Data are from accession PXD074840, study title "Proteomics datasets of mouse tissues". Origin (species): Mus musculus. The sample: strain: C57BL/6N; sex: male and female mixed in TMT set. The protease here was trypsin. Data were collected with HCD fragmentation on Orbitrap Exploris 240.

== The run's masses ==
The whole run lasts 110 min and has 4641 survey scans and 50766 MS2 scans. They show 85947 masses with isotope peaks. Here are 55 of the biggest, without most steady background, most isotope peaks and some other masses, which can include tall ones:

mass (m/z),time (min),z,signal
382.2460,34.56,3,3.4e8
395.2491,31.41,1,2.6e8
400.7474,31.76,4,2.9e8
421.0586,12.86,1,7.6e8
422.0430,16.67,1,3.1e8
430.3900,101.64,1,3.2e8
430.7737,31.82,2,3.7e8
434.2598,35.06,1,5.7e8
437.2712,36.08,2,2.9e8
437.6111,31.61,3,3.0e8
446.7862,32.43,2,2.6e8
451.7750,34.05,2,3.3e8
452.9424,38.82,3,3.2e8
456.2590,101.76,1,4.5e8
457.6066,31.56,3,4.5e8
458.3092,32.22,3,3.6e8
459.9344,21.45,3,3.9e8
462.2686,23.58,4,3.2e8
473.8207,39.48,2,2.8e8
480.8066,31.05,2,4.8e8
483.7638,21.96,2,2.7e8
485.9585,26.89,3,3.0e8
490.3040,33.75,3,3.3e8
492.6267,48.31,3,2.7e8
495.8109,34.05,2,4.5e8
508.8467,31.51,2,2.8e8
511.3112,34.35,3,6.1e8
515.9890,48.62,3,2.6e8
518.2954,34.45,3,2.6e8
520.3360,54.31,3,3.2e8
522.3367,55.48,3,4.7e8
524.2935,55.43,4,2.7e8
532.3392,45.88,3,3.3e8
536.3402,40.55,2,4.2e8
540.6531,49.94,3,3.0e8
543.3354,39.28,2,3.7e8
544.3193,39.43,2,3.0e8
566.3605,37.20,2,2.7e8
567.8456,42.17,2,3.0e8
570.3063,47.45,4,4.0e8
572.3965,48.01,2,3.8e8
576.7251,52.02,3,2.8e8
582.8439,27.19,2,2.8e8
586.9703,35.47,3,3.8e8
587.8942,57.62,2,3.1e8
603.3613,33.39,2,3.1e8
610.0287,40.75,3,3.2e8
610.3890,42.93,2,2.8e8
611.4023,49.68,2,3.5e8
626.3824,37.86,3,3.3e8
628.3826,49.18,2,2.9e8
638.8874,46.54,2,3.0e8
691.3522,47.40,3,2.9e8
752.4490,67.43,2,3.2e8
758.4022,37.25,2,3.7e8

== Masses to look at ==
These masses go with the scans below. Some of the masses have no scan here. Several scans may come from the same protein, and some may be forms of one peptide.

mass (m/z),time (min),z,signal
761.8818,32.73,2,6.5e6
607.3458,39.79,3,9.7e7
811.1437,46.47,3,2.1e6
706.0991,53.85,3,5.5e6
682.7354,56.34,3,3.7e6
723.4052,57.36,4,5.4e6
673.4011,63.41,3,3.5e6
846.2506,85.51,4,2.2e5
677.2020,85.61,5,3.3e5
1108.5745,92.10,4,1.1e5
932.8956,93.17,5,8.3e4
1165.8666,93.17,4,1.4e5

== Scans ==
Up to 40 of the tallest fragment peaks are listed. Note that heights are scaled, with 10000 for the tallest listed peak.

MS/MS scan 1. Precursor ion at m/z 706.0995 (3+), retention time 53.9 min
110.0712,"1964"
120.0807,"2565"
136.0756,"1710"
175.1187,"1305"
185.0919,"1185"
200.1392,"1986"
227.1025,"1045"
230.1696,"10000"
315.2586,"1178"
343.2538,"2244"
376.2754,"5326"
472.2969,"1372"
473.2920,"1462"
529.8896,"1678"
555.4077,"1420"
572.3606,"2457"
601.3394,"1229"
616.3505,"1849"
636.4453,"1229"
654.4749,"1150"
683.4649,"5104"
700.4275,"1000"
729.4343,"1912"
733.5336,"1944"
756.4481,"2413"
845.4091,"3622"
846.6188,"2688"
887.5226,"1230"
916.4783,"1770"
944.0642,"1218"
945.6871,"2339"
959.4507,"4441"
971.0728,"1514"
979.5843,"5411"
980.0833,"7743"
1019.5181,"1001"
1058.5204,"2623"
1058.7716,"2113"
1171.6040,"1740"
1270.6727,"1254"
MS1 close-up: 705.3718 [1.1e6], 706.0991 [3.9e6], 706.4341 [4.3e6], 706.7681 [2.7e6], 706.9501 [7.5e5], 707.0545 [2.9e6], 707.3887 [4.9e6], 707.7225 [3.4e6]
Best hit: (tmt)-LEEEDNVLVLK(tmt)K(tmt)
Est. probability: 0.99
Source protein: Protein disulfide-isomerase (P4hb, P09103)
Annotated peaks: [(230.1696, "tag ion"), (315.2586, "a1"), (343.2538, "b1"), (376.2754, "y1"), (472.2969, "b2"), (529.8896, "y5++"), (601.3394, "b3"), (636.4453, "y7++"), (700.4275, "precursor-NH3+++"), (733.5336, "y2"), (845.4091, "b5"), (846.6188, "y3"), (887.5226, "y11++"), (945.6871, "y4"), (959.4507, "b6"), (1058.5204, "b7"), (1058.7716, "y5"), (1171.6040, "b8"), (1270.6727, "b9")]

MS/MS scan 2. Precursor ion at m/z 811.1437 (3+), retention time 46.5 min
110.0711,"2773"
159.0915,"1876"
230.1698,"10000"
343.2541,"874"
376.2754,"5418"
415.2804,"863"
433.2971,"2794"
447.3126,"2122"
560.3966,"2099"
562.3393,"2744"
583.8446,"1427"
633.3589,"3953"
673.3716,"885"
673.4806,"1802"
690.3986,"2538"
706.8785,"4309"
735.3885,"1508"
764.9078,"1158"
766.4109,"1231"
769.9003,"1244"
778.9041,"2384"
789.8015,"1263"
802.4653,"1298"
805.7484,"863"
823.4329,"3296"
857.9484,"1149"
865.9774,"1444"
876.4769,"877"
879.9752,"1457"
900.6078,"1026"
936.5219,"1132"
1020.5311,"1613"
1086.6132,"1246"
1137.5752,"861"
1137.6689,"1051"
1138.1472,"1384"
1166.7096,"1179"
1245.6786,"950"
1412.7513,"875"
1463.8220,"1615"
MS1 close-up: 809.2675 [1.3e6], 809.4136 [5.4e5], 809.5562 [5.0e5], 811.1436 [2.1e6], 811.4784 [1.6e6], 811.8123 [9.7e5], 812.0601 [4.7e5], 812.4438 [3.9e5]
Best hit: (tmt)-LGETYK(tmt)DHENIIIAK(tmt)
Est. probability: 0.99
Source protein: Protein disulfide-isomerase (P4hb, P09103)
Annotated peaks: [(110.0711, "H immonium"), (230.1698, "tag ion"), (343.2541, "b1"), (376.2754, "y1"), (447.3126, "y2"), (560.3966, "y3"), (633.3589, "b7++"), (673.4806, "y4"), (766.4109, "b9++"), (823.4329, "b10++"), (879.9752, "b11++"), (900.6078, "y6"), (936.5219, "b12++"), (1166.7096, "y8")]

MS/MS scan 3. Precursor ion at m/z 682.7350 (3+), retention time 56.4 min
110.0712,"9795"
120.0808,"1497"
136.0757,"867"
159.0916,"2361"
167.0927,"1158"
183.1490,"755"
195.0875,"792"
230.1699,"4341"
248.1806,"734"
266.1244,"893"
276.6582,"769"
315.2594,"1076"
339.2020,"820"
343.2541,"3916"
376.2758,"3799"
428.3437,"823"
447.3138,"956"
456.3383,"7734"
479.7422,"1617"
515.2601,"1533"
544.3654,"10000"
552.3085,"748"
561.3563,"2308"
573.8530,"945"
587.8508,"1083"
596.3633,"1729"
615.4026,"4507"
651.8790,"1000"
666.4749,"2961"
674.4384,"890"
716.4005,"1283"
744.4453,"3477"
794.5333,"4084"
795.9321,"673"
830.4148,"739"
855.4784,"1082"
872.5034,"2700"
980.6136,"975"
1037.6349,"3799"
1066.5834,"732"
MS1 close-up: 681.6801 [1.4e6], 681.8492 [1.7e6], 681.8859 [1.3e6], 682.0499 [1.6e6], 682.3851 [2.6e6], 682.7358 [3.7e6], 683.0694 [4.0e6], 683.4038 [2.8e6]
Best hit: (tmt)-LIPIQWGHQEAPAK(tmt)
Est. probability: 0.99
Source protein: Acyl-coenzyme A synthetase ACSM2, mitochondrial (Acsm2, Q8K0L3)
Annotated peaks: [(110.0712, "H immonium"), (159.0916, "W immonium"), (167.0927, "internal GH-CO"), (195.0875, "internal GH"), (230.1699, "tag ion"), (266.1244, "internal HQ"), (315.2594, "a1"), (339.2020, "internal PIQ"), (343.2541, "b1"), (376.2758, "y1"), (428.3437, "a2"), (447.3138, "y2"), (456.3383, "b2"), (544.3654, "y3"), (587.8508, "b8++"), (615.4026, "y4"), (651.8790, "b9++"), (666.4749, "b4"), (716.4005, "b10++"), (744.4453, "y5"), (794.5333, "b5"), (795.9321, "y12++"), (855.4784, "y6-NH3"), (872.5034, "y6"), (980.6136, "b6"), (1037.6349, "b7"), (1066.5834, "y8")]

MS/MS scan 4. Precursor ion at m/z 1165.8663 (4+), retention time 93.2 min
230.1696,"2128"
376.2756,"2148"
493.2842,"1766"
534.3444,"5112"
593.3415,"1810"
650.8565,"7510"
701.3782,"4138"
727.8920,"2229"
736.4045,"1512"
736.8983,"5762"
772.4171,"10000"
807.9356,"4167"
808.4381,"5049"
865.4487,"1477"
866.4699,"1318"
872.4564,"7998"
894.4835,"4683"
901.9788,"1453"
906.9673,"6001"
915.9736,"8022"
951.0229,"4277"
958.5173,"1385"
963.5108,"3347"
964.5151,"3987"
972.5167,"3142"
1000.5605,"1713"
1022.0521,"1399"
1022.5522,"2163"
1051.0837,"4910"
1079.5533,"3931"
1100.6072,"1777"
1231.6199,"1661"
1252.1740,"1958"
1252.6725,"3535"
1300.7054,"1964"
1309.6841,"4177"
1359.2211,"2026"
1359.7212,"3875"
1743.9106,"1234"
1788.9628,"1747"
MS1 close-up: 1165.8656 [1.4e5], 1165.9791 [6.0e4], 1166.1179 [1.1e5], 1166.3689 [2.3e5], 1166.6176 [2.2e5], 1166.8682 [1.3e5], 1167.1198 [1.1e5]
Best hit: (tmt)-RTGPAATTLSDTAAAESLVDSSEVTVIGFFK(tmt)DVESDSAK(tmt)
Est. probability: 0.99
Source protein: Protein disulfide-isomerase (P4hb, P09103)
Annotated peaks: [(230.1696, "tag ion"), (376.2756, "y1"), (493.2842, "b8++"), (534.3444, "y3"), (593.3415, "b10++"), (650.8565, "b11++"), (701.3782, "b12++"), (727.8920, "b13-H2O++"), (736.4045, "y5"), (736.8983, "b13++"), (772.4171, "b14++"), (807.9356, "b15++"), (808.4381, "b15++ isotope"), (865.4487, "y6"), (872.4564, "b16++"), (894.4835, "y12++"), (906.9673, "b17-H2O++"), (915.9736, "b17++"), (951.0229, "y13++"), (963.5108, "b18-H2O++"), (964.5151, "y7"), (972.5167, "b18++"), (1000.5605, "y14++"), (1022.0521, "b19++"), (1022.5522, "b19++ isotope"), (1051.0837, "y15++"), (1100.6072, "y16++"), (1252.1740, "y19++"), (1252.6725, "y19++ isotope"), (1300.7054, "b11"), (1309.6841, "y20++"), (1359.2211, "y21++"), (1359.7212, "y21++ isotope"), (1743.9106, "b16")]

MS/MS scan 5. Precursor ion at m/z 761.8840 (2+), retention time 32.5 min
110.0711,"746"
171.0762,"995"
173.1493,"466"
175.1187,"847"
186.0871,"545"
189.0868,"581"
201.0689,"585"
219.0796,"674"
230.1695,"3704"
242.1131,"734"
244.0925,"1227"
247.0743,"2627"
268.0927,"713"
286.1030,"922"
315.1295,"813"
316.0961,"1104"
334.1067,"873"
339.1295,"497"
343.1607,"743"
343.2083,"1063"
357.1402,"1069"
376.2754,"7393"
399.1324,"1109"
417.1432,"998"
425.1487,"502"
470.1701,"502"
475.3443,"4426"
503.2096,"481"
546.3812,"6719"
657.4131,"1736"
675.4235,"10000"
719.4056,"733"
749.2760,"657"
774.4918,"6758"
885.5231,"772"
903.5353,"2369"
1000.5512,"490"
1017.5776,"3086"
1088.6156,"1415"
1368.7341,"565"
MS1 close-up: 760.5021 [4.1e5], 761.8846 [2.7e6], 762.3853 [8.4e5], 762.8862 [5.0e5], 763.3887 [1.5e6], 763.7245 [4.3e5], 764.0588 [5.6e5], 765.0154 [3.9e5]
Best hit: MDSTANEVEAVK(tmt)
Est. probability: 0.99
Source protein: Protein disulfide-isomerase (P4hb, P09103)
Annotated peaks: [(171.0762, "internal ST-H2O"), (186.0871, "internal AN"), (189.0868, "internal ST"), (219.0796, "a2"), (230.1695, "tag ion"), (244.0925, "internal NE"), (247.0743, "b2"), (315.1295, "internal ANE"), (316.0961, "b3-H2O"), (334.1067, "b3"), (343.1607, "internal NEV"), (376.2754, "y1"), (417.1432, "b4-H2O"), (475.3443, "y2"), (546.3812, "y3"), (657.4131, "y4-H2O"), (675.4235, "y4"), (749.2760, "b7"), (774.4918, "y5"), (885.5231, "y6-H2O"), (903.5353, "y6"), (1000.5512, "y7-NH3"), (1017.5776, "y7"), (1088.6156, "y8")]

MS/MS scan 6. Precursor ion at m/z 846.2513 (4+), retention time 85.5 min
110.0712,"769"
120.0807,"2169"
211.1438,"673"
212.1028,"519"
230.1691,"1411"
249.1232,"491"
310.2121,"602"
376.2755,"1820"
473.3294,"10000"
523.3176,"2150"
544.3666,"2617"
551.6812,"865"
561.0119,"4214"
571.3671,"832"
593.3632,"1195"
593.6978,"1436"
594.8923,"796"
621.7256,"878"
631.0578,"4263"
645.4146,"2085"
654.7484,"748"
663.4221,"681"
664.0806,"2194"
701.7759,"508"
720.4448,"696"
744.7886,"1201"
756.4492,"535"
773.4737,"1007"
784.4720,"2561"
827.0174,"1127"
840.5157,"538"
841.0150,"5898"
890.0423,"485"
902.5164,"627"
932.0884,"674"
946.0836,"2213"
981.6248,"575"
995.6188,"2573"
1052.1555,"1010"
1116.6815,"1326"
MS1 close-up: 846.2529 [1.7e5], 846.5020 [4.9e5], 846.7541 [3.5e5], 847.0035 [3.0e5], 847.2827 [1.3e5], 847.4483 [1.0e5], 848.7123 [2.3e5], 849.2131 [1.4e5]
Best hit: (tmt)-LLDFIK(tmt)HNQLPLVIEFTEQTAPK(tmt)
Est. probability: 0.99
Source protein: Protein disulfide-isomerase (P4hb, P09103)
Annotated peaks: [(110.0712, "H immonium"), (120.0807, "F immonium"), (211.1438, "internal LP"), (230.1691, "tag ion"), (249.1232, "internal FT"), (310.2121, "internal PLV"), (376.2755, "y1"), (473.3294, "y2"), (523.3176, "b9+++"), (544.3666, "y3"), (561.0119, "b10+++"), (571.3671, "b3"), (593.3632, "b11+++"), (593.6978, "b11+++ isotope"), (594.8923, "b6++"), (631.0578, "b12+++"), (645.4146, "y4"), (663.4221, "b7++"), (664.0806, "b13+++"), (701.7759, "b14+++"), (720.4448, "b8++"), (744.7886, "b15+++"), (756.4492, "y5-NH3"), (773.4737, "y5"), (784.4720, "b9++"), (841.0150, "b10++"), (902.5164, "y6"), (946.0836, "b12++"), (995.6188, "b13++"), (1052.1555, "b14++"), (1116.6815, "b15++")]

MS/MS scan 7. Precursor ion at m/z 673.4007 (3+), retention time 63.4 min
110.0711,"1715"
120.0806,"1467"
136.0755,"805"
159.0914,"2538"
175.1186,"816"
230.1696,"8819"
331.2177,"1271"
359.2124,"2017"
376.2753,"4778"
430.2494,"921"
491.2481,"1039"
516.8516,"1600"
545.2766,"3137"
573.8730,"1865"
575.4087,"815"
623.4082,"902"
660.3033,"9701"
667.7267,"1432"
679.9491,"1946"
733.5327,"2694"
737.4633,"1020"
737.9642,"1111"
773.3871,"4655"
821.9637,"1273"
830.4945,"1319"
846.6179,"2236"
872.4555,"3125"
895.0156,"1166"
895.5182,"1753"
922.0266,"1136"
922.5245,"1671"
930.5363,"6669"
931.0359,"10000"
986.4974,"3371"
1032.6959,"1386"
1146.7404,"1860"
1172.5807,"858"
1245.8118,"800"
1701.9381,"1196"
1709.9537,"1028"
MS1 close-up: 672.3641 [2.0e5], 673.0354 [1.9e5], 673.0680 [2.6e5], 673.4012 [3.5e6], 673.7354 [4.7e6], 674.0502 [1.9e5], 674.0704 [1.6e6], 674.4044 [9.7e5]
Best hit: (tmt)-EADDIVNWLK(tmt)K(tmt)
Est. probability: 0.99
Source protein: Protein disulfide-isomerase (P4hb, P09103)
Annotated peaks: [(159.0914, "W immonium"), (230.1696, "tag ion"), (331.2177, "a1"), (359.2124, "b1"), (376.2753, "y1"), (430.2494, "b2"), (516.8516, "y4++"), (545.2766, "b3"), (573.8730, "y5++"), (623.4082, "y6++"), (660.3033, "b4"), (667.7267, "precursor-NH3+++"), (679.9491, "y7++"), (733.5327, "y2"), (737.4633, "y8++"), (737.9642, "y8++ isotope"), (773.3871, "b5"), (821.9637, "b10++"), (830.4945, "y10++"), (846.6179, "y3"), (872.4555, "b6"), (986.4974, "b7"), (1032.6959, "y4"), (1146.7404, "y5"), (1172.5807, "b8"), (1245.8118, "y6")]

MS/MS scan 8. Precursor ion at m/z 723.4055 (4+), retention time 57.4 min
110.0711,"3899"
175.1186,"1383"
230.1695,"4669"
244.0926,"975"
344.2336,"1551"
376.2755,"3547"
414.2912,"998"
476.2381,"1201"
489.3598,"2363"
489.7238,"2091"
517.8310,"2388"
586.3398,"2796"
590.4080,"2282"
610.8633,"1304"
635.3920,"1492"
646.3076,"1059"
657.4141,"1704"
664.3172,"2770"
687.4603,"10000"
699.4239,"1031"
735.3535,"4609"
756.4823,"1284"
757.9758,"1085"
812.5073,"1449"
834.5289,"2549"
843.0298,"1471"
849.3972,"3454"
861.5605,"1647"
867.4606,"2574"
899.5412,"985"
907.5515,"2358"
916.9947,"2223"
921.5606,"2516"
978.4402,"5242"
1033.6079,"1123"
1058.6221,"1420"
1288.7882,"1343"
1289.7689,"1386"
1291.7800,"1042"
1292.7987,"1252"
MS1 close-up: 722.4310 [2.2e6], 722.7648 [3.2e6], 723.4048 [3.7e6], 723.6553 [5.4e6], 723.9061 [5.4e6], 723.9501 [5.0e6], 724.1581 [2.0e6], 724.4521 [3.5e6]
Best hit: (tmt)-MDSTANEVEAVK(tmt)VHSFPTLK(tmt)
Est. probability: 0.99
Source protein: Protein disulfide-isomerase (P4hb, P09103)
Annotated peaks: [(110.0711, "H immonium"), (230.1695, "tag ion"), (244.0926, "internal NE"), (344.2336, "y4++"), (376.2755, "y1"), (476.2381, "b2"), (489.3598, "y2"), (590.4080, "y3"), (646.3076, "b4-H2O"), (657.4141, "internal EAVK(tmt)"), (664.3172, "b4"), (687.4603, "y4"), (735.3535, "b5"), (757.9758, "y9++"), (834.5289, "y5"), (843.0298, "y11++"), (849.3972, "b6"), (867.4606, "b12++"), (907.5515, "y12++"), (916.9947, "b13++"), (921.5606, "y6"), (978.4402, "b7"), (1058.6221, "y7")]
Further peaks fit a co-eluting peptide: (tmt)-ALGDLISATK(tmt) (2+), giving b2 414.2912, b4 586.3398, y4 635.3920, b5 699.4239, b6 812.5073, y6 861.5605, b7 899.5412, y8 1033.6079

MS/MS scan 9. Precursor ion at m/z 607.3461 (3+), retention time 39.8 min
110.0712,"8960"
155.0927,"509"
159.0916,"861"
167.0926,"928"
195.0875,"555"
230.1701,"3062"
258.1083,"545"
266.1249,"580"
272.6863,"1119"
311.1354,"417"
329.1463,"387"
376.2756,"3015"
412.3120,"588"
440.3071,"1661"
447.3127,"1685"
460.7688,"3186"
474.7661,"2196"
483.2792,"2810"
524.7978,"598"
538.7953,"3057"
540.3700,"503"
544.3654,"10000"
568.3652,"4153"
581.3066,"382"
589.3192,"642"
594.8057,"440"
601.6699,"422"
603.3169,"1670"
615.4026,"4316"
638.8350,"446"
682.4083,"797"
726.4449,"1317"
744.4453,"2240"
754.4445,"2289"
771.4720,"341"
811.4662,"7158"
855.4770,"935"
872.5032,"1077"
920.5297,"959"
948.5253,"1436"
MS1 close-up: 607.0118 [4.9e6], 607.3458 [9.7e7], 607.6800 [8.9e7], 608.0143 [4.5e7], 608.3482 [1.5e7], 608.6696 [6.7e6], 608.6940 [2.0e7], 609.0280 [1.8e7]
Relative to scan 3, this peptide measures about 226.17 Da lighter. Shared peaks include that scan's y1, y2, y3, y4, y5 and y6. Moved by the same mass, divided by the ion's charge: that scan's b4 to 440.3071 (b2 here), b5 to 568.3652 (b3 here), b6 to 754.4445 (b4 here), b7 to 811.4662 (b5 here), b8++ to 474.7661 (b6++ here).
Best hit: (tmt)-PIQWGHQEAPAK(tmt)
Est. probability: 0.99
Source protein: Acyl-coenzyme A synthetase ACSM2, mitochondrial (Acsm2, Q8K0L3)
Annotated peaks: [(110.0712, "H immonium"), (159.0916, "W immonium"), (167.0926, "internal GH-CO"), (195.0875, "internal GH"), (230.1701, "tag ion"), (258.1083, "internal QE"), (266.1249, "internal HQ"), (272.6863, "y3++"), (311.1354, "internal QEA-H2O"), (329.1463, "internal QEA"), (376.2756, "y1"), (412.3120, "a2"), (440.3071, "b2"), (447.3127, "y2"), (474.7661, "b6++"), (538.7953, "b7++"), (540.3700, "a3"), (544.3654, "y3"), (568.3652, "b3"), (594.8057, "b8-NH3++"), (601.6699, "precursor-NH3+++"), (603.3169, "b8++"), (615.4026, "y4"), (638.8350, "b9++"), (726.4449, "a4"), (744.4453, "y5"), (754.4445, "b4"), (811.4662, "b5"), (855.4770, "y6-NH3"), (872.5032, "y6"), (920.5297, "a6"), (948.5253, "b6")]

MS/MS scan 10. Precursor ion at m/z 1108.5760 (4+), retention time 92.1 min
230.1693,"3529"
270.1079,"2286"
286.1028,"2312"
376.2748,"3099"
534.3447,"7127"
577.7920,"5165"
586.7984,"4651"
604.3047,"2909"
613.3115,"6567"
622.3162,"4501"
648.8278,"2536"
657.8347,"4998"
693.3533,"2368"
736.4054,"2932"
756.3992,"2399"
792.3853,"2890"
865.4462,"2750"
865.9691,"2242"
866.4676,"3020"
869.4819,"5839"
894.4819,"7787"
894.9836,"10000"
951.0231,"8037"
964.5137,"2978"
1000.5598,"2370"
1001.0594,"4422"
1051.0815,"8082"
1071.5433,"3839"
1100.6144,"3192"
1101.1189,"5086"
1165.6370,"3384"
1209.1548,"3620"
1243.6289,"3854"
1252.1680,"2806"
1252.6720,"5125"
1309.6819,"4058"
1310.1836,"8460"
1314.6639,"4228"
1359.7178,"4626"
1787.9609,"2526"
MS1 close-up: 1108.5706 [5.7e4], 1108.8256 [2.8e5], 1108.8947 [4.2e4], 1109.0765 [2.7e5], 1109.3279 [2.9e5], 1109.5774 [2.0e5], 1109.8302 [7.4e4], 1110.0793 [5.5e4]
Compared with scan 4, the neutral mass is about 229.16 Da lighter. Shared peaks include that scan's y7, y12++, y13++, y14++, y15++, y16++, y19++ and y20++. Shifted by that mass, divided by the ion's charge: scan 4's b11 to 1071.5433, b12++ to 586.7984, b13++ to 622.3162, b14++ to 657.8347, b15++ to 693.3533.
Best hit: RTGPAATTLSDTAAAESLVDSSEVTVIGFFK(tmt)DVESDSAK(tmt)
Est. probability: 0.99
Source protein: Protein disulfide-isomerase (P4hb, P09103)
Annotated peaks: [(230.1693, "tag ion"), (376.2748, "y1"), (534.3447, "y3"), (577.7920, "b12-H2O++"), (586.7984, "b12++"), (613.3115, "b13-H2O++"), (622.3162, "b13++"), (648.8278, "b14-H2O++"), (657.8347, "b14++"), (693.3533, "b15++"), (736.4054, "y5"), (756.3992, "b8"), (792.3853, "b17-H2O++"), (865.4462, "y6"), (865.9691, "y11++"), (866.4676, "y11++ isotope"), (869.4819, "b9"), (894.4819, "y12++"), (894.9836, "y12++ isotope"), (951.0231, "y13++"), (964.5137, "y7"), (1000.5598, "y14++"), (1001.0594, "y14++ isotope"), (1051.0815, "y15++"), (1071.5433, "b11"), (1100.6144, "y16++"), (1101.1189, "y16++ isotope"), (1243.6289, "b13"), (1252.1680, "y19++"), (1252.6720, "y19++ isotope"), (1309.6819, "y20++"), (1310.1836, "y20++ isotope"), (1314.6639, "b14"), (1787.9609, "y12")]

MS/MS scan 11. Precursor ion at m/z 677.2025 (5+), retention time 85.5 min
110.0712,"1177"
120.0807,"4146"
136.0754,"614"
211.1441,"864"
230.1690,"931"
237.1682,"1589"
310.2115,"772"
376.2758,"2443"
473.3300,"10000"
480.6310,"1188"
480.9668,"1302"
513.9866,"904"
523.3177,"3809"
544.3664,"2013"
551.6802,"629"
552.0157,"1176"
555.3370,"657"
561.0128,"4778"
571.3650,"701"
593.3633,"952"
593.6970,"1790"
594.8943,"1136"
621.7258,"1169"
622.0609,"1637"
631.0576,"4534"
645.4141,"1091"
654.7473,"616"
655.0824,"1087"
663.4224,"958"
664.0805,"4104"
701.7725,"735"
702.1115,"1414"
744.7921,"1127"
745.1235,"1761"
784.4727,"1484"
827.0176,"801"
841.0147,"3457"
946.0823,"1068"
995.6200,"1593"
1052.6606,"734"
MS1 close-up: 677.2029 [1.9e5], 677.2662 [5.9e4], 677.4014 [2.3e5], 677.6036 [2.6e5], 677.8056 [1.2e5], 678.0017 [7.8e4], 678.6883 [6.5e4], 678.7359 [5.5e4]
Same neutral mass as scan 6, in a different charge state and at about the same time. Shared peaks include that scan's b13++, b13+++, b14+++, b15+++, y1, y2, y3 and y4.
Best hit: (tmt)-LLDFIK(tmt)HNQLPLVIEFTEQTAPK(tmt)
Est. probability: 0.99
Source protein: Protein disulfide-isomerase (P4hb, P09103)
Annotated peaks: [(110.0712, "H immonium"), (120.0807, "F immonium"), (211.1441, "internal LP"), (230.1690, "tag ion"), (237.1682, "y2++"), (310.2115, "internal PLV"), (376.2758, "y1"), (473.3300, "y2"), (480.6310, "b8+++"), (480.9668, "b8+++ isotope"), (523.3177, "b9+++"), (544.3664, "y3"), (561.0128, "b10+++"), (571.3650, "b3"), (593.3633, "b11+++"), (593.6970, "b11+++ isotope"), (594.8943, "b6++"), (631.0576, "b12+++"), (645.4141, "y4"), (663.4224, "b7++"), (664.0805, "b13+++"), (701.7725, "b14+++"), (702.1115, "b14+++ isotope"), (744.7921, "b15+++"), (745.1235, "b15+++ isotope"), (784.4727, "b9++"), (841.0147, "b10++"), (946.0823, "b12++"), (995.6200, "b13++")]

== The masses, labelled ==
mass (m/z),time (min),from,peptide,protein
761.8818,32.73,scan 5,MDSTANEVEAVK(tmt),P4hb
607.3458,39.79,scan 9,(tmt)-PIQWGHQEAPAK(tmt),Acsm2
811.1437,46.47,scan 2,(tmt)-LGETYK(tmt)DHENIIIAK(tmt),P4hb
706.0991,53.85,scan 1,(tmt)-LEEEDNVLVLK(tmt)K(tmt),P4hb
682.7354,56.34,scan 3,(tmt)-LIPIQWGHQEAPAK(tmt),Acsm2
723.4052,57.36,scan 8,(tmt)-MDSTANEVEAVK(tmt)VHSFPTLK(tmt),P4hb
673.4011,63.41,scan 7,(tmt)-EADDIVNWLK(tmt)K(tmt),P4hb
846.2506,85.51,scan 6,(tmt)-LLDFIK(tmt)HNQLPLVIEFTEQTAPK(tmt),P4hb
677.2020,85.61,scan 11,(tmt)-LLDFIK(tmt)HNQLPLVIEFTEQTAPK(tmt),P4hb
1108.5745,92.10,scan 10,RTGPAATTLSDTAAAESLVDSSEVTVIGFFK(tmt)DVESDSAK(tmt),P4hb
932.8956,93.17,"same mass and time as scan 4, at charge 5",(tmt)-RTGPAATTLSDTAAAESLVDSSEVTVIGFFK(tmt)DVESDSAK(tmt),P4hb
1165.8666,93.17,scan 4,(tmt)-RTGPAATTLSDTAAAESLVDSSEVTVIGFFK(tmt)DVESDSAK(tmt),P4hb

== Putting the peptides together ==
- Scans 1, 2, 4, 5, 6, 7, 8, 10 and 11: 7 peptides of Protein disulfide-isomerase (P4hb, P09103). These scans cover residues 22-33, 123-172, 227-249 and 412-446 of its 509 residues.
- Scans 3 and 9: 2 peptides of Acyl-coenzyme A synthetase ACSM2, mitochondrial (Acsm2, Q8K0L3). These scans cover residues 30-43 of its 575 residues.